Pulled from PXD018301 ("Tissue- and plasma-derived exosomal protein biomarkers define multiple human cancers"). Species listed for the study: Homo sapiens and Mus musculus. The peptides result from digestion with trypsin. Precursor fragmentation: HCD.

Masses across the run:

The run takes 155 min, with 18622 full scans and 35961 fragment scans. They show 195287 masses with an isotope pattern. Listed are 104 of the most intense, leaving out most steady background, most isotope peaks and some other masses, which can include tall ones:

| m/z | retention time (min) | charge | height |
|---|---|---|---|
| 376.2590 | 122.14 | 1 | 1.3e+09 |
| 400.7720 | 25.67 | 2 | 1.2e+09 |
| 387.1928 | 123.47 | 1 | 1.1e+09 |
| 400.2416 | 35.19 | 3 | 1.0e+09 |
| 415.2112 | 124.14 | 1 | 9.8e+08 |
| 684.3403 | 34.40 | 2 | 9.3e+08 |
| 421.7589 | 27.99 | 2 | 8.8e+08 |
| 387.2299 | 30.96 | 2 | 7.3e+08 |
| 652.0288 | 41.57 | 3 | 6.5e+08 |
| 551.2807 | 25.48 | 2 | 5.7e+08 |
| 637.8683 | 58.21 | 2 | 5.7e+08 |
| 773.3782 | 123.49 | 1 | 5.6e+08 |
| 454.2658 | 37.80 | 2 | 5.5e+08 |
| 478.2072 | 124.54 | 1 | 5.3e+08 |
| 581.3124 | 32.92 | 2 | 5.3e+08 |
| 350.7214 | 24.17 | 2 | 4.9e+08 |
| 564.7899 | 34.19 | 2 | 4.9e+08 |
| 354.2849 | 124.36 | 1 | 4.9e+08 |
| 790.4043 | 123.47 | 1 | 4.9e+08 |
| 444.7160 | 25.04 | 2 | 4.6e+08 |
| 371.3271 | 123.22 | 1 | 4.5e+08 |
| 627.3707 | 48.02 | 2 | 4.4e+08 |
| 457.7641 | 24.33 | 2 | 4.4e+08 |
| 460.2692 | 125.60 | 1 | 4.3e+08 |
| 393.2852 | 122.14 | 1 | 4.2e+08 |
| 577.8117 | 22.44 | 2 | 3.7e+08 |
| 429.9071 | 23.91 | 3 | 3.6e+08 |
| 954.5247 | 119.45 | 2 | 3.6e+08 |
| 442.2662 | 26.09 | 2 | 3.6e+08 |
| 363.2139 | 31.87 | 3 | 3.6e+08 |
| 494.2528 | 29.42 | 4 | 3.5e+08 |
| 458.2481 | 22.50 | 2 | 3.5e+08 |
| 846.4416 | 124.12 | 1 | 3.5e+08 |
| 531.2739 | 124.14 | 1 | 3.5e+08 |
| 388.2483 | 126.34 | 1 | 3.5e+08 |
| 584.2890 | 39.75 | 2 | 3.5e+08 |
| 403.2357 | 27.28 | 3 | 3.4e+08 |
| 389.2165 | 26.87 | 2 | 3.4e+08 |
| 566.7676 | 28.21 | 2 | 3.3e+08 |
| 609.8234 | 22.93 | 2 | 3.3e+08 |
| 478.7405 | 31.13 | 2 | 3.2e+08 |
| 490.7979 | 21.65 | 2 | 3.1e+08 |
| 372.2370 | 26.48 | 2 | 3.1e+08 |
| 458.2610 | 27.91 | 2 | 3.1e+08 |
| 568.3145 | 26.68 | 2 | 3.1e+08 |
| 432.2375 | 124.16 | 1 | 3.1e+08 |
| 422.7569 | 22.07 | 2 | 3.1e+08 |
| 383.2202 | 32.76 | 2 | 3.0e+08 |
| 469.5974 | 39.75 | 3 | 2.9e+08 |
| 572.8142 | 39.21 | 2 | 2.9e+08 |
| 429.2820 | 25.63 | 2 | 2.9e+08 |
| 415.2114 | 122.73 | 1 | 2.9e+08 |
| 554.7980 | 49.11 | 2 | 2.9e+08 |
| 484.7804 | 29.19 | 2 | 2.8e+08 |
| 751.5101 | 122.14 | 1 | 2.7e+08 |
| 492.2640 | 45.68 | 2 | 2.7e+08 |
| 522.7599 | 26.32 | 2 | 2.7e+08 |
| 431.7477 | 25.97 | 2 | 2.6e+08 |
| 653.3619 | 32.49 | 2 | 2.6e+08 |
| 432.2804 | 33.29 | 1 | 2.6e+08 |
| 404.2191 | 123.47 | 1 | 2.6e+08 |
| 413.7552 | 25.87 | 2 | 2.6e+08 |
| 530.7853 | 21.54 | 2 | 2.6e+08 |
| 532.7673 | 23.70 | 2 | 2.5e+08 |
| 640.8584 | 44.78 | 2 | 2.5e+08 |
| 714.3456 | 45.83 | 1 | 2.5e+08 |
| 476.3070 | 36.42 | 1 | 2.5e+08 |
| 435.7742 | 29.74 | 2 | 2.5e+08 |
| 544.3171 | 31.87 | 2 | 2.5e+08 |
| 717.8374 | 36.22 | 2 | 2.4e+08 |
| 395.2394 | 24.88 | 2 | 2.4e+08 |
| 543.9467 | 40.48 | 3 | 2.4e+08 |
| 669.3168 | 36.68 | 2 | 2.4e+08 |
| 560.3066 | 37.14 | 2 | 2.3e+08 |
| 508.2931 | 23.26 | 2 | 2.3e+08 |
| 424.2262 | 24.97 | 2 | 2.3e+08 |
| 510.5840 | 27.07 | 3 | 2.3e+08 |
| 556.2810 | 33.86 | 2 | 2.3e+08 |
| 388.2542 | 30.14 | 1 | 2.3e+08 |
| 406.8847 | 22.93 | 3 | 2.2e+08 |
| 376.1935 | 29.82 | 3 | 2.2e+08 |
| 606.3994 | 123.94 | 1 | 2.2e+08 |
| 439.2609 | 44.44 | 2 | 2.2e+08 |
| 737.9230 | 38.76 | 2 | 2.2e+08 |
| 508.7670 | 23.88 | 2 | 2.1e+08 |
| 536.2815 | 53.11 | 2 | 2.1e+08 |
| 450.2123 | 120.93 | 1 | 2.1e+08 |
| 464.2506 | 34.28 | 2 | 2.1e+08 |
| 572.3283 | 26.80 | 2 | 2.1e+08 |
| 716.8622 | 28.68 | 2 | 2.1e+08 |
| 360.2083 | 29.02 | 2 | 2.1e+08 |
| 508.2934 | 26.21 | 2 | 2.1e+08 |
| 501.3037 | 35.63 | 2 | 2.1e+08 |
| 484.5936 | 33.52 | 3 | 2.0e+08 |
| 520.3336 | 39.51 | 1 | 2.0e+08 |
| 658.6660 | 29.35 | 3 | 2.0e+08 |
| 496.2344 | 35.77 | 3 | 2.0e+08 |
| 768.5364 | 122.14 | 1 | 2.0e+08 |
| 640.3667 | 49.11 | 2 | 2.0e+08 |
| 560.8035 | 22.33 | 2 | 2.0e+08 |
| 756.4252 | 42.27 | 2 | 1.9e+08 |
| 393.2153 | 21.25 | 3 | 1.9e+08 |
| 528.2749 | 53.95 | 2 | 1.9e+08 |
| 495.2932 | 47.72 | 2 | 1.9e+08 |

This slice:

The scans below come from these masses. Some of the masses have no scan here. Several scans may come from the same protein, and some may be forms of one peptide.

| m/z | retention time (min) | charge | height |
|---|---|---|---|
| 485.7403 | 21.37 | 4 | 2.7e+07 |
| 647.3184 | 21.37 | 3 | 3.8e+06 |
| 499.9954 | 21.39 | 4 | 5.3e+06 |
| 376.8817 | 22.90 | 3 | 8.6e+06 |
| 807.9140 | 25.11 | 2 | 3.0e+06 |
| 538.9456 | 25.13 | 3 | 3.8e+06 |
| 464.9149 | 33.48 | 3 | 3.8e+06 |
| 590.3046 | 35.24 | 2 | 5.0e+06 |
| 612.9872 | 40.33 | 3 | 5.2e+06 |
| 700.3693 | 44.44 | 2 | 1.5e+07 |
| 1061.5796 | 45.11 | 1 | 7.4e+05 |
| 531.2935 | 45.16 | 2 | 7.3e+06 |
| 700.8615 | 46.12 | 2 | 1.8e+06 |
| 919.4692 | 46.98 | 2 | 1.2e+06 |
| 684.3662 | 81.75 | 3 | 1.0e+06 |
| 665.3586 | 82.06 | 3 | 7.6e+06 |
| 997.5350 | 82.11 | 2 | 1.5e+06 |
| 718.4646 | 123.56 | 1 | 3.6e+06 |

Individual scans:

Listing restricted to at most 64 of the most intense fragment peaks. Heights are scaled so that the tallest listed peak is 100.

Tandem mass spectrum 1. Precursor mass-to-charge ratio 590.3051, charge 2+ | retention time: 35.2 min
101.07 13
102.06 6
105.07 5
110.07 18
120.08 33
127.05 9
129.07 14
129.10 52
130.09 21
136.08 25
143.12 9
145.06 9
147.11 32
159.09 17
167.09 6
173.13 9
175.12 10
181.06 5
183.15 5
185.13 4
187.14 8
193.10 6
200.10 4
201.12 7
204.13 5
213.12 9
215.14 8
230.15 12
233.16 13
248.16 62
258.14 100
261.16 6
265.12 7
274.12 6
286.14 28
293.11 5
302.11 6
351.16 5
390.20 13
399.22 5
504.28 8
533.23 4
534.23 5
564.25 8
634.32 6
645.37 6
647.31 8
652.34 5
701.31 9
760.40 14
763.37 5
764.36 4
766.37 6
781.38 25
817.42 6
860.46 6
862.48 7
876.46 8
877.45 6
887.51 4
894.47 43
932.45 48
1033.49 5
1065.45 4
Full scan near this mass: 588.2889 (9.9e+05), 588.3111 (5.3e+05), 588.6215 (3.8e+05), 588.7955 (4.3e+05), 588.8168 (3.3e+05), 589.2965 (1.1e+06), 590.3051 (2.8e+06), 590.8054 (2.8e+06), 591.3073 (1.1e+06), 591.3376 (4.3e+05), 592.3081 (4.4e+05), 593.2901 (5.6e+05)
Leading candidate: [Carbamidomethyl]-DLLFRDDTK
Match probability: 0.70
Lower-ranked matches: D[Carbamidomethyl]LLFRDDTK (0.20)
From: Serotransferrin (TF, Q29443, Bos taurus), a common contaminant
Peak annotations for the leading candidate: 120.08 -> Imm-F, 129.10 -> y1-H2O, 130.09 -> y1-NH3, 145.06 -> a1, 147.11 -> y1, 230.15 -> y2-H2O, 233.16 -> int(LF-CO), 248.16 -> y2, 258.14 -> a2, 261.16 -> int(LF), 286.14 -> b2, 399.22 -> b3, 504.28 -> y8++, 534.23 -> int(FRDD), 634.32 -> y5, 763.37 -> y6-H2O, 764.36 -> y6-NH3, 781.38 -> y6, 817.42 -> b6, 876.46 -> y7-H2O, 877.45 -> y7-NH3, 894.47 -> y7, 932.45 -> b7, 1033.49 -> b8

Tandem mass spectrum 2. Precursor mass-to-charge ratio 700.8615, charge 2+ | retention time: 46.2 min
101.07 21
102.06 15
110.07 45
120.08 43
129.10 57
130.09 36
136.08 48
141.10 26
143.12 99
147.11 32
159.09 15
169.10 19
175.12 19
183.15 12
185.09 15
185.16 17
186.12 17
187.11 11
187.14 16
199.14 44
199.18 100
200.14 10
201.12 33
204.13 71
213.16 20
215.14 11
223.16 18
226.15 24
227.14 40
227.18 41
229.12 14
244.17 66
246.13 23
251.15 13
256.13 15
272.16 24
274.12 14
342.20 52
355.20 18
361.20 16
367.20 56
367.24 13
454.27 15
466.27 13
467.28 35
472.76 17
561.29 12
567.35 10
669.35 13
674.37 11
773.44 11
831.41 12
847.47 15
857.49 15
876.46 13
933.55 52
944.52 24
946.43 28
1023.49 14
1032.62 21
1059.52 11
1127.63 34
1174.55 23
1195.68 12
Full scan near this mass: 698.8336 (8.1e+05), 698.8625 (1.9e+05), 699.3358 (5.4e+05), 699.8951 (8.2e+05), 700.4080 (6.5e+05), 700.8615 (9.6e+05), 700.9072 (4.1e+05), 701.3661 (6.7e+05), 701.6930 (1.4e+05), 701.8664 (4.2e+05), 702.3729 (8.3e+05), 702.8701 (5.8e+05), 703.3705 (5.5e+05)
Leading candidate: LLDIN[Deamidated]DEETLPK
Match probability: 0.98
From: Kinesin-like protein KIF23 (Kif23, E9Q5G3)
Peak annotations: 102.06 -> Imm-E, 129.10 -> y1-H2O, 130.09 -> y1-NH3, 147.11 -> y1, 199.18 -> a2, 226.15 -> y2-H2O, 227.14 -> y2-NH3, 227.18 -> b2, 244.17 -> y2, 342.20 -> b3, 831.41 -> y7, 946.43 -> y8, 1059.52 -> y9, 1174.55 -> y10

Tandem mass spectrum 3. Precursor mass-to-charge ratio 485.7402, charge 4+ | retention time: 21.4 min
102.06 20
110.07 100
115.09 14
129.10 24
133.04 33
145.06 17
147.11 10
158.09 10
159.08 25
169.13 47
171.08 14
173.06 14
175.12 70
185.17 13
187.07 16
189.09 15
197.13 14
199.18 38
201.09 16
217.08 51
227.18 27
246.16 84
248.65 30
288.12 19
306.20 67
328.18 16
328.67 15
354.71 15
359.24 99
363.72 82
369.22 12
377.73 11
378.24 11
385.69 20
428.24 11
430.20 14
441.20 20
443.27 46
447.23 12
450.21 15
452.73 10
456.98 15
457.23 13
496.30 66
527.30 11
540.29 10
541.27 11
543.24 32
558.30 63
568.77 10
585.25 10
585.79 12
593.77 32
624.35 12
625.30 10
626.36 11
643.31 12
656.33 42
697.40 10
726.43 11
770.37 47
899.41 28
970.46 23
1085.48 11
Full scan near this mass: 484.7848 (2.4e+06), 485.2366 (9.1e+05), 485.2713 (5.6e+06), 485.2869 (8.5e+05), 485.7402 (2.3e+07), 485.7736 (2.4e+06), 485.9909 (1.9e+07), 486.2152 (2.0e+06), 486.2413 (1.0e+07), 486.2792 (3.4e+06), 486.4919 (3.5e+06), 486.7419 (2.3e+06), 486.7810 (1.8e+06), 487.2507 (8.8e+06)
Leading candidate: DGTRKPVTDAENC[Carbamidomethyl]HLAR
Match probability: 0.99
From: Serotransferrin (TF, Q29443, Bos taurus), a common contaminant
Peak annotations: 102.06 -> Imm-E, 110.07 -> Imm-H, 133.04 -> Imm-C(cam), 145.06 -> a2, 158.09 -> y1-NH3, 159.08 -> int(GT), 169.13 -> int(PV-CO), 173.06 -> b2, 175.12 -> y1, 187.07 -> int(DA), 189.09 -> int(TD-CO), 197.13 -> int(PV), 201.09 -> int(AE), 217.08 -> int(TD), 246.16 -> y2, 248.65 -> y4++, 288.12 -> int(TDA), 328.18 -> b6++, 328.67 -> y5++, 359.24 -> y3, 385.69 -> y6++, 428.24 -> b8++, 430.20 -> b4, 441.20 -> y7-H2O++, 443.27 -> int(GTRK), 450.21 -> y7++, 456.98 -> y16++++, 457.23 -> y16++++ isotope, 496.30 -> y4, 540.29 -> b5-H2O, 541.27 -> b5-NH3, 543.24 -> y9++, 558.30 -> b5, 585.25 -> y10-NH3++, 585.79 -> b11++, 593.77 -> y10++, 643.31 -> y11++, 656.33 -> y5, 770.37 -> y6, 899.41 -> y7, 970.46 -> y8, 1085.48 -> y9

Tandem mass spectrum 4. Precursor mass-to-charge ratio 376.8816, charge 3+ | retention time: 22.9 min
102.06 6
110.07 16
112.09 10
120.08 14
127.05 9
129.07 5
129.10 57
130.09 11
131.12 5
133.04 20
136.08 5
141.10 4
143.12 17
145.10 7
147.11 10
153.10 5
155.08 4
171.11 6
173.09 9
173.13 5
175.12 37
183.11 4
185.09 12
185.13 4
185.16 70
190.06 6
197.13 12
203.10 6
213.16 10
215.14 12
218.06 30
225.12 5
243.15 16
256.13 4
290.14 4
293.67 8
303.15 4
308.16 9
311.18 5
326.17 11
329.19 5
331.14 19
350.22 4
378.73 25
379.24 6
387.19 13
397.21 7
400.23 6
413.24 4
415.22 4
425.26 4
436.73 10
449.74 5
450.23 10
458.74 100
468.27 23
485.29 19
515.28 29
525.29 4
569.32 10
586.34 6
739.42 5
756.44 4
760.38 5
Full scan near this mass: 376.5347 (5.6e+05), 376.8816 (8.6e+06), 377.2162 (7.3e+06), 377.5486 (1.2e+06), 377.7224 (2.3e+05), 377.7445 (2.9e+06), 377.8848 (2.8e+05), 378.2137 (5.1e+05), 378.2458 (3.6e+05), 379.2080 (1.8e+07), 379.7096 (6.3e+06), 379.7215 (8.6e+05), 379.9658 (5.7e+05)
Leading candidate: VIC[Carbamidomethyl]GLTPGRR
Match probability: 0.99
From: Kinesin-like protein KIF23 (Kif23, E9Q5G3)
Peak annotations: 112.09 -> Imm-R-NH3, 133.04 -> Imm-C(cam), 143.12 -> int(GL-CO), 155.08 -> int(PG), 171.11 -> int(GL), 175.12 -> y1, 185.16 -> a2, 190.06 -> int(C[Carbamidomethyl]G-CO), 197.13 -> int(LT-H2O), 213.16 -> b2, 215.14 -> int(LT), 218.06 -> int(C[Carbamidomethyl]G), 243.15 -> y4++, 256.13 -> int(TPG), 293.67 -> y5++, 311.18 -> int(PGR), 331.14 -> int(IC[Carbamidomethyl]G), 350.22 -> y6++, 378.73 -> y7++, 449.74 -> y8-H2O++, 450.23 -> y8-NH3++, 458.74 -> y8++, 468.27 -> y4-NH3, 485.29 -> y4, 515.28 -> y9++, 525.29 -> b5-H2O, 569.32 -> y5-NH3, 586.34 -> y5, 739.42 -> y7-NH3, 756.44 -> y7

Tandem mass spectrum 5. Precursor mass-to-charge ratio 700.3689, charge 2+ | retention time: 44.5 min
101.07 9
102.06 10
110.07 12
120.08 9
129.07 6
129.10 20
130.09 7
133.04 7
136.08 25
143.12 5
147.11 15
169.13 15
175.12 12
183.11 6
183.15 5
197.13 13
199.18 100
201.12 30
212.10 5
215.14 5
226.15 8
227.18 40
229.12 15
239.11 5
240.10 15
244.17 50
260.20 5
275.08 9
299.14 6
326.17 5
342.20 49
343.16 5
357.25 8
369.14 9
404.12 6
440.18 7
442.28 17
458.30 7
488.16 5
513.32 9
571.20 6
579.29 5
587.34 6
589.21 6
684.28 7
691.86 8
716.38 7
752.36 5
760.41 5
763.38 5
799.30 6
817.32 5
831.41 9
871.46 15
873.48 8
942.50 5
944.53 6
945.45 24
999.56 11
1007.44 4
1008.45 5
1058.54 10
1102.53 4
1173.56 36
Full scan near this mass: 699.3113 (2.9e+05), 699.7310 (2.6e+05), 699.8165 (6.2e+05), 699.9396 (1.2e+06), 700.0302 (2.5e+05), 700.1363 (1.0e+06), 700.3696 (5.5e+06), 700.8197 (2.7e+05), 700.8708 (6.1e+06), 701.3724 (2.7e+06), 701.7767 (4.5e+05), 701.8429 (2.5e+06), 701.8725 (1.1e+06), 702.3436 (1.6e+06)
Against scan 2, this peptide measures about 0.99 Da lighter. Shared peaks include that scan's b2, b3, y1, y2 and y7. Shifted by that mass: that scan's y8 to 945.45, y9 to 1058.54, y10 to 1173.56.
Leading candidate: LLDINDEETLPK
Match probability: 0.99
From: Kinesin-like protein KIF23 (Kif23, E9Q5G3)
Peak annotations: 102.06 -> Imm-E, 129.10 -> y1-H2O, 130.09 -> y1-NH3, 147.11 -> y1, 197.13 -> int(TL-H2O), 199.18 -> a2, 201.12 -> int(LD-CO), 215.14 -> int(TL), 226.15 -> y2-H2O, 227.18 -> b2, 229.12 -> int(LD), 244.17 -> y2, 342.20 -> b3, 343.16 -> int(DIN), 357.25 -> y3, 458.30 -> y4, 488.16 -> int(NDEE), 587.34 -> y5, 691.86 -> prec-NH3++, 716.38 -> y6, 831.41 -> y7, 945.45 -> y8, 1058.54 -> y9, 1173.56 -> y10

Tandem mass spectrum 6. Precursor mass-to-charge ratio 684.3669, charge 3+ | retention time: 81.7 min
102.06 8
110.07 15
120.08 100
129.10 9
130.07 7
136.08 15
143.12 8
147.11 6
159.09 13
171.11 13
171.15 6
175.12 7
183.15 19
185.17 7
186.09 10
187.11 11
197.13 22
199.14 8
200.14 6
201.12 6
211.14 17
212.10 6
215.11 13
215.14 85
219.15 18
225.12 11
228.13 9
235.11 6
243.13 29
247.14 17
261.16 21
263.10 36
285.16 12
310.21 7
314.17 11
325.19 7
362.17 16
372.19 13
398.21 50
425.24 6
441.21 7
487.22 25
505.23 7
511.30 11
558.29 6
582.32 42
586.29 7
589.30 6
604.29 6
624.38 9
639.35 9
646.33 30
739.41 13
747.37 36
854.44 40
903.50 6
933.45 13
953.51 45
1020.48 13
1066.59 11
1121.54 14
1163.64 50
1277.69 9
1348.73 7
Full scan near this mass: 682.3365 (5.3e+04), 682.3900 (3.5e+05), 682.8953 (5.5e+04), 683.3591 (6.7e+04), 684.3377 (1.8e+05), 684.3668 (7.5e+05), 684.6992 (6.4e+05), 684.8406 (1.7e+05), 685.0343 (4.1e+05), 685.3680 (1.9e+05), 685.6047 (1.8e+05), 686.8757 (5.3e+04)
Leading candidate: ELFDVVANPLVDDLIH[Carbamidomethyl]GK
Match probability: 0.55
From: Kinesin-like protein KIF23 (Kif23, E9Q5G3), if the peptide is right
Peak annotations: 102.06 -> a1, 110.07 -> Imm-H, 120.08 -> Imm-F, 129.10 -> y1-H2O, 143.12 -> int(VA-CO), 147.11 -> y1, 171.11 -> int(VA), 171.15 -> int(VV-CO), 183.15 -> int(PL-CO), 186.09 -> int(AN), 187.11 -> y2-NH3, 199.14 -> int(VV), 211.14 -> int(PL), 212.10 -> int(NP), 215.14 -> a2, 225.12 -> b2-H2O, 235.11 -> int(FD-CO), 243.13 -> b2, 263.10 -> int(FD), 285.16 -> int(VAN), 310.21 -> int(PLV), 314.17 -> int(DVV), 325.19 -> int(NPL), 362.17 -> int(FDV), 372.19 -> b3-H2O, 398.21 -> y3, 425.24 -> int(PLVD), 487.22 -> b4-H2O, 505.23 -> b4, 511.30 -> y4, 582.32 -> y10++, 586.29 -> b5-H2O, 604.29 -> b5, 624.38 -> y5, 639.35 -> y11++, 739.41 -> y6, 854.44 -> y7, 953.51 -> y8, 1066.59 -> y9, 1163.64 -> y10, 1277.69 -> y11, 1348.73 -> y12

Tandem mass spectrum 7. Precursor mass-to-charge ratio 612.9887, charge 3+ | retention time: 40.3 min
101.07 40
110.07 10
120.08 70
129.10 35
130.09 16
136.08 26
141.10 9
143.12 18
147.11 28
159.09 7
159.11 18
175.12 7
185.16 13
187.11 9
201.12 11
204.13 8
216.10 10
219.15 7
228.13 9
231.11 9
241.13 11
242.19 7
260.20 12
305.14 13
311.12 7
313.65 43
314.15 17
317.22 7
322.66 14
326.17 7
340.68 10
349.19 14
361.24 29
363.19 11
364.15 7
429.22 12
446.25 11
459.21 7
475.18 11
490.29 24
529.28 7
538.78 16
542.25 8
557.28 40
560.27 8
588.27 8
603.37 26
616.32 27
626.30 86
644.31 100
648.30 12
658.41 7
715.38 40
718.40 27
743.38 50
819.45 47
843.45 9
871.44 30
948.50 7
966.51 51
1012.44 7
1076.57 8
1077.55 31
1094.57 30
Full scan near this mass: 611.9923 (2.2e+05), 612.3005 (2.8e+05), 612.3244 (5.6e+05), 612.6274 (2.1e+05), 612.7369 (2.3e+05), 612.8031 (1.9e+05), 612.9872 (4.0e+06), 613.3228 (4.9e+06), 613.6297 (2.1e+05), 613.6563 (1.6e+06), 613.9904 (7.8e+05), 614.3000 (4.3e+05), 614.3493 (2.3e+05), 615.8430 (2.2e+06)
Leading candidate: TRGGGQSVQFTDIETLK
Match probability: 0.99
From: Kinesin-like protein KIF23 (Kif23, E9Q5G3)
Peak annotations: 101.07 -> Imm-Q, 120.08 -> Imm-F, 129.10 -> y1-H2O, 130.09 -> y1-NH3, 147.11 -> y1, 159.11 -> int(SV-CO), 187.11 -> int(SV), 216.10 -> int(QS), 228.13 -> int(VQ), 241.13 -> b2-NH3, 242.19 -> y2-H2O, 260.20 -> y2, 313.65 -> b7-H2O++, 322.66 -> b7++, 361.24 -> y3, 363.19 -> b8-H2O++, 364.15 -> int(FTD), 429.22 -> b5, 459.21 -> int(TDIE), 490.29 -> y4, 529.28 -> a6, 538.78 -> y9-H2O++, 557.28 -> b6, 603.37 -> y5, 616.32 -> a7, 626.30 -> b7-H2O, 644.31 -> b7, 715.38 -> a8, 718.40 -> y6, 743.38 -> b8, 819.45 -> y7, 843.45 -> a9, 871.44 -> b9, 948.50 -> y8-H2O, 966.51 -> y8, 1076.57 -> y9-H2O, 1077.55 -> y9-NH3, 1094.57 -> y9

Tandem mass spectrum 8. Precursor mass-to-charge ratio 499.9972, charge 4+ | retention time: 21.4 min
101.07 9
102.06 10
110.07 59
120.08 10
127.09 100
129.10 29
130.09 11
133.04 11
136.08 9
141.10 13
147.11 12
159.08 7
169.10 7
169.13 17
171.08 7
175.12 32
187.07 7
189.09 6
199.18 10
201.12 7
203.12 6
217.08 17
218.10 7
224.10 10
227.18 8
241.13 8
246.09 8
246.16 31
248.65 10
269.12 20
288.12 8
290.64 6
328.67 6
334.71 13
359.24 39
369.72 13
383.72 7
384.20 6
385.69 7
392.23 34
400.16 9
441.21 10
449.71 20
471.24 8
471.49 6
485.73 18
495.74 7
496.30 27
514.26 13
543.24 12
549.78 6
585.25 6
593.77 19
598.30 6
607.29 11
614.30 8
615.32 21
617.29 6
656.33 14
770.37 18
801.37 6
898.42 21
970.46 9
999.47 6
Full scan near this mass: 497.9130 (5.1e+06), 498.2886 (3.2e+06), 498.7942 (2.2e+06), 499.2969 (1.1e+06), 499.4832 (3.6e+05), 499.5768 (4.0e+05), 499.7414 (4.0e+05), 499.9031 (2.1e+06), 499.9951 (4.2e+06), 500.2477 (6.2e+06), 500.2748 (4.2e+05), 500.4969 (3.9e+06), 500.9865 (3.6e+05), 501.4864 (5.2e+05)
Against scan 3, this peptide measures about 57.03 Da heavier. The peaks in common include scan 3's y4++, y5, y5++, y6, y6++, y8, y9++ and y10++. Moved by the same mass, divided by the ion's charge: scan 3's b5 to 615.32, b11++ to 614.30.
Leading candidate: [Carbamidomethyl]-DGTRKPVTDAENC[Carbamidomethyl]HLAR
Match probability: 0.65
Lower-ranked matches: DGTRK[Carbamidomethyl]PVTDAENC[Carbamidomethyl]HLAR (0.05)
From: Serotransferrin (TF, Q29443, Bos taurus), a common contaminant, if the peptide is right
Peak annotations for the leading candidate: 102.06 -> Imm-E, 110.07 -> Imm-H, 133.04 -> Imm-C(cam), 159.08 -> int(GT), 175.12 -> y1, 187.07 -> int(DA), 189.09 -> int(TD-CO), 201.12 -> int(VT), 217.08 -> int(TD), 246.16 -> y2, 248.65 -> y4++, 288.12 -> int(TDA), 328.67 -> y5++, 359.24 -> y3, 385.69 -> y6++, 441.21 -> y7-H2O++, 485.73 -> y8++, 495.74 -> prec-NH3++++, 496.30 -> y4, 514.26 -> b9++, 543.24 -> y9++, 549.78 -> b10++, 585.25 -> y10-NH3++, 593.77 -> y10++, 598.30 -> b5-NH3, 614.30 -> b11++, 615.32 -> b5, 656.33 -> y5, 770.37 -> y6, 970.46 -> y8

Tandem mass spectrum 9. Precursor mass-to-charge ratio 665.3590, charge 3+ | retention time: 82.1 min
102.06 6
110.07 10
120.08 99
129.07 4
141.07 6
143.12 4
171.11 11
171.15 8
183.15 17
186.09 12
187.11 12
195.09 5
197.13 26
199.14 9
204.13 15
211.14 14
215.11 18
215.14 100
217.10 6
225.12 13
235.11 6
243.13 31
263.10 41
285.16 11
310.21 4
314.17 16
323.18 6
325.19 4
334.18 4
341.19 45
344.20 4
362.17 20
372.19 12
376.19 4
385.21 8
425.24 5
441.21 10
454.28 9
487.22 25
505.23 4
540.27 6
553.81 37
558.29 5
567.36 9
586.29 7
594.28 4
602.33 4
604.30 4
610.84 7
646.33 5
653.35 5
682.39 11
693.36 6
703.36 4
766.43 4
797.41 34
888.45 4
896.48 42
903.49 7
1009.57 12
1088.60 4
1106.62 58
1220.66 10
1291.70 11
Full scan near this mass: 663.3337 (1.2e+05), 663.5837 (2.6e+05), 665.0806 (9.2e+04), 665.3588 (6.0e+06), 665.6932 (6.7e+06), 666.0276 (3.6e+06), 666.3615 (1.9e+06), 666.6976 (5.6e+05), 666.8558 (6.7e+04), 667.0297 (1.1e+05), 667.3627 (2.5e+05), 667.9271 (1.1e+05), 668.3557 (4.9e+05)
Leading candidate: ELFDVVANPLVDDLIHGK
Match probability: 0.99
From: Kinesin-like protein KIF23 (Kif23, E9Q5G3)
Peak annotations: 102.06 -> a1, 110.07 -> Imm-H, 120.08 -> Imm-F, 143.12 -> int(VA-CO), 171.11 -> int(VA), 171.15 -> int(VV-CO), 183.15 -> int(PL-CO), 186.09 -> int(AN), 187.11 -> y2-NH3, 195.09 -> int(HG), 199.14 -> int(VV), 204.13 -> y2, 211.14 -> int(PL), 215.14 -> a2, 225.12 -> b2-H2O, 235.11 -> int(FD-CO), 243.13 -> b2, 263.10 -> int(FD), 285.16 -> int(VAN), 310.21 -> int(PLV), 314.17 -> int(DVV), 323.18 -> y3-H2O, 325.19 -> int(NPL), 341.19 -> y3, 362.17 -> int(FDV), 372.19 -> b3-H2O, 376.19 -> int(LFD), 385.21 -> int(DVVA), 425.24 -> int(PLVD), 454.28 -> y4, 487.22 -> b4-H2O, 505.23 -> b4, 540.27 -> int(PLVDD), 553.81 -> y10++, 567.36 -> y5, 586.29 -> b5-H2O, 602.33 -> y11-NH3++, 604.30 -> b5, 610.84 -> y11++, 653.35 -> int(PLVDDL), 682.39 -> y6, 703.36 -> b6, 797.41 -> y7, 888.45 -> b8, 896.48 -> y8, 1009.57 -> y9, 1106.62 -> y10, 1220.66 -> y11, 1291.70 -> y12

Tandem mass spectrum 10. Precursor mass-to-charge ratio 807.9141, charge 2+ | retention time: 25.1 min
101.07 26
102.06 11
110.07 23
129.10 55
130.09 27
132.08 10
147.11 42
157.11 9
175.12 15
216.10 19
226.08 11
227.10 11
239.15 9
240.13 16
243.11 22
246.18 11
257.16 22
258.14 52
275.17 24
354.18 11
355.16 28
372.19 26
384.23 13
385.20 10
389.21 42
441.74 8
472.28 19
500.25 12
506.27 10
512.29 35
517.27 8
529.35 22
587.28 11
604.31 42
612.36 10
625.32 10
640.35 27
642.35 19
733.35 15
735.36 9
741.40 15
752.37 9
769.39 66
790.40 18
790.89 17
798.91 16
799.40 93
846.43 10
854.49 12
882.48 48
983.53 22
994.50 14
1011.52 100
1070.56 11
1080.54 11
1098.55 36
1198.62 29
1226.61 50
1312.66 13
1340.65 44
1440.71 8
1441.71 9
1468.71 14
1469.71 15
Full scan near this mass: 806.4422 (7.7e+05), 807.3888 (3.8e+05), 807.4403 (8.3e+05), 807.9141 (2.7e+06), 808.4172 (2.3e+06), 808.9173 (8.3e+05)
Leading candidate: RNLQQELESQNQK
Match probability: 0.99
From: Kinesin-like protein KIF23 (Kif23, E9Q5G3)
Peak annotations: 101.07 -> Imm-Q, 102.06 -> Imm-E, 129.10 -> y1-H2O, 130.09 -> y1-NH3, 147.11 -> y1, 216.10 -> int(SQ), 243.11 -> int(QN), 257.16 -> y2-H2O, 258.14 -> y2-NH3, 275.17 -> y2, 372.19 -> y3-NH3, 384.23 -> b3, 385.20 -> b6++, 389.21 -> y3, 441.74 -> b7++, 500.25 -> y4-NH3, 506.27 -> b8++, 512.29 -> b4, 517.27 -> y4, 587.28 -> y5-NH3, 604.31 -> y5, 612.36 -> a5, 640.35 -> b5, 733.35 -> y6, 741.40 -> a6, 752.37 -> b6-NH3, 769.39 -> b6, 798.91 -> prec-H2O++, 799.40 -> prec-NH3++, 846.43 -> y7, 854.49 -> a7, 882.48 -> b7, 983.53 -> a8, 994.50 -> b8-NH3, 1011.52 -> b8, 1070.56 -> a9, 1080.54 -> b9-H2O, 1098.55 -> b9, 1198.62 -> a10, 1226.61 -> b10, 1312.66 -> a11, 1340.65 -> b11, 1440.71 -> y12-H2O, 1441.71 -> y12-H2O isotope, 1468.71 -> b12, 1469.71 -> b12 isotope

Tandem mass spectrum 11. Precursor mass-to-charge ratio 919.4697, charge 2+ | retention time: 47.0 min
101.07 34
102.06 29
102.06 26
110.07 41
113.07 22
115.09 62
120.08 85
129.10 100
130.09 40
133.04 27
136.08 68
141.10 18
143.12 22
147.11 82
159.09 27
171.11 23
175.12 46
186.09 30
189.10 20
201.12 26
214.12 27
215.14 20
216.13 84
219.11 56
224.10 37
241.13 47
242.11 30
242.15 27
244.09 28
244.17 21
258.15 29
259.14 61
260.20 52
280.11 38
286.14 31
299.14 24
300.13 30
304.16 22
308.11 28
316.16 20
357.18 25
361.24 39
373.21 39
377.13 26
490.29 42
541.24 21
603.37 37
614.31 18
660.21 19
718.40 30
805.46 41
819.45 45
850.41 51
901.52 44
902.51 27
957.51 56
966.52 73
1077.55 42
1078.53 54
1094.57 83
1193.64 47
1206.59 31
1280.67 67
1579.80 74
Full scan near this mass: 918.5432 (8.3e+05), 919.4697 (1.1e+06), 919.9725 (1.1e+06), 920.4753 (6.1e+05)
Against scan 7, this peptide measures about 0.98 Da heavier. Shared peaks include that scan's y2, y3, y4, y5, y6, y7, y8 and y9.
Leading candidate: TR[Deamidated]GGGQSVQFTDIETLK
Match probability: 0.90
From: Kinesin-like protein KIF23 (Kif23, E9Q5G3)
Peak annotations: 101.07 -> Imm-Q, 102.06 -> Imm-E, 120.08 -> Imm-F, 129.10 -> y1-H2O, 130.09 -> y1-NH3, 147.11 -> y1, 186.09 -> int(GQ), 215.14 -> int(TL), 241.13 -> b2-H2O, 242.11 -> b2-NH3, 259.14 -> b2, 260.20 -> y2, 299.14 -> b3-NH3, 300.13 -> int(GGGQ), 316.16 -> b3, 361.24 -> y3, 490.29 -> y4, 541.24 -> b6-NH3, 603.37 -> y5, 718.40 -> y6, 819.45 -> y7, 966.52 -> y8, 1077.55 -> y9-NH3, 1094.57 -> y9, 1193.64 -> y10, 1280.67 -> y11, 1579.80 -> y15

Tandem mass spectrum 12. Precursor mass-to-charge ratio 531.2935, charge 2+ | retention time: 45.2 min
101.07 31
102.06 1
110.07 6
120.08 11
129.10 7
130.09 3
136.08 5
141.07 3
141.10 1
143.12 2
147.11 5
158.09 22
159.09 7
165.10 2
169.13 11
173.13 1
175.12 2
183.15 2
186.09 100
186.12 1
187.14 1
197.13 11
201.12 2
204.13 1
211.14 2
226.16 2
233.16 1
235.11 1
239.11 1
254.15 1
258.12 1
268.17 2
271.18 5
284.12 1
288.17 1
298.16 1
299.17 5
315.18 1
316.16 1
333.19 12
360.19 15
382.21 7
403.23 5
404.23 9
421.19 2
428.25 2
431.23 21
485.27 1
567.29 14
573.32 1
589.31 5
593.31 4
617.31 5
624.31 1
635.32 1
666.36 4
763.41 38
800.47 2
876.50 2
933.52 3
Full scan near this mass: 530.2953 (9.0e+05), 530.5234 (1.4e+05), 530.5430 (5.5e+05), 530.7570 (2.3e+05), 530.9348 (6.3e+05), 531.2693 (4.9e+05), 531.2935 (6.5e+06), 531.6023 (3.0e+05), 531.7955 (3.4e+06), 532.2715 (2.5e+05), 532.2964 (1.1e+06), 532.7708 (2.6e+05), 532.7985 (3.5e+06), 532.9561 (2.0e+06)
Leading candidate: QGLM[Oxidation]SQILR
Match probability: 0.85
From: Stabilin-2 (Stab2, Q8R4U0)
Peak annotations: 101.07 -> a1, 158.09 -> a2, 175.12 -> y1, 186.09 -> b2, 271.18 -> a3, 299.17 -> b3, 382.21 -> y6++, 763.41 -> y6, 876.50 -> y7, 933.52 -> y8

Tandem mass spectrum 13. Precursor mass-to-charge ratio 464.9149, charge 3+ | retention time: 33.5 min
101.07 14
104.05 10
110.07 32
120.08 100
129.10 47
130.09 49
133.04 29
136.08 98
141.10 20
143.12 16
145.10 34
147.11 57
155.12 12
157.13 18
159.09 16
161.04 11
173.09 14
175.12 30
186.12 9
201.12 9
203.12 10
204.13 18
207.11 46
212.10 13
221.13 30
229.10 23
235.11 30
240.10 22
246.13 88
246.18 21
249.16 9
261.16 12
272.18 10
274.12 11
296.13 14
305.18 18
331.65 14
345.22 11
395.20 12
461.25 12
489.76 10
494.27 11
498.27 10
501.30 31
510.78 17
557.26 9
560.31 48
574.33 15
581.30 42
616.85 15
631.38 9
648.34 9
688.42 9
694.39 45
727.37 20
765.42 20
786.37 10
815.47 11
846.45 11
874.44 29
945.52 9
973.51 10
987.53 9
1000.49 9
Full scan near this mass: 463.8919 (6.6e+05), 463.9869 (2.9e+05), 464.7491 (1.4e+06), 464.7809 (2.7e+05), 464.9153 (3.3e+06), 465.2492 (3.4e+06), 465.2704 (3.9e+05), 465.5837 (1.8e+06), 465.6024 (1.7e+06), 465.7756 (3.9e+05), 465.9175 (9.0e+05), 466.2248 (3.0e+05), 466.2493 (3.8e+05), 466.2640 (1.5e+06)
Leading candidate: unassigned

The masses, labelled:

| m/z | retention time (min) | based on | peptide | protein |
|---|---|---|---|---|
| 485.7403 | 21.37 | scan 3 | DGTRKPVTDAENC[Carbamidomethyl]HLAR | TF of Bos taurus, a contaminant |
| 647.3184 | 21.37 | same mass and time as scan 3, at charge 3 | DGTRKPVTDAENC[Carbamidomethyl]HLAR | TF of Bos taurus, a contaminant |
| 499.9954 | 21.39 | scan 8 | [Carbamidomethyl]-DGTRKPVTDAENC[Carbamidomethyl]HLAR (uncertain) | TF of Bos taurus, a contaminant, if the peptide is right |
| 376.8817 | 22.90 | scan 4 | VIC[Carbamidomethyl]GLTPGRR | Kif23 |
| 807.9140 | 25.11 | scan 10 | RNLQQELESQNQK | Kif23 |
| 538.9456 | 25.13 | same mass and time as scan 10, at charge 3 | RNLQQELESQNQK | Kif23 |
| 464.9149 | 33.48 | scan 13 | unassigned | - |
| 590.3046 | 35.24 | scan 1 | [Carbamidomethyl]-DLLFRDDTK (site uncertain) | TF of Bos taurus, a contaminant |
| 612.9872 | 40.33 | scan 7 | TRGGGQSVQFTDIETLK | Kif23 |
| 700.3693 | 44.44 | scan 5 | LLDINDEETLPK | Kif23 |
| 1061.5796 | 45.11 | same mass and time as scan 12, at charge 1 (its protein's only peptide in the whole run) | QGLM[Oxidation]SQILR | Stab2 (rests on one peptide) |
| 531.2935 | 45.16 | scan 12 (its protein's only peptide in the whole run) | QGLM[Oxidation]SQILR | Stab2 (rests on one peptide) |
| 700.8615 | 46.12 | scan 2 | LLDIN[Deamidated]DEETLPK | Kif23 |
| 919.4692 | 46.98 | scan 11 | TR[Deamidated]GGGQSVQFTDIETLK | Kif23 |
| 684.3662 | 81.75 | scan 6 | ELFDVVANPLVDDLIH[Carbamidomethyl]GK (uncertain) | Kif23, if the peptide is right |
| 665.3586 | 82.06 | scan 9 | ELFDVVANPLVDDLIHGK | Kif23 |
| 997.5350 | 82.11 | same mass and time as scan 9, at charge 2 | ELFDVVANPLVDDLIHGK | Kif23 |
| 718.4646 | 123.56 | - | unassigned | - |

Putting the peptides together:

- Scans 1 and 3: 2 peptides of Serotransferrin (TF, Q29443, Bos taurus), a common contaminant. These scans cover residues 591-607 and 654-662 of its 704 residues. Scan 8 may belong here too.
- Scans 2, 4, 5, 7, 9, 10 and 11: 5 peptides of Kinesin-like protein KIF23 (Kif23, E9Q5G3). These scans cover residues 87-104, 445-454, 486-497, 588-600 and 876-892 of its 953 residues. Scan 6 may belong here too.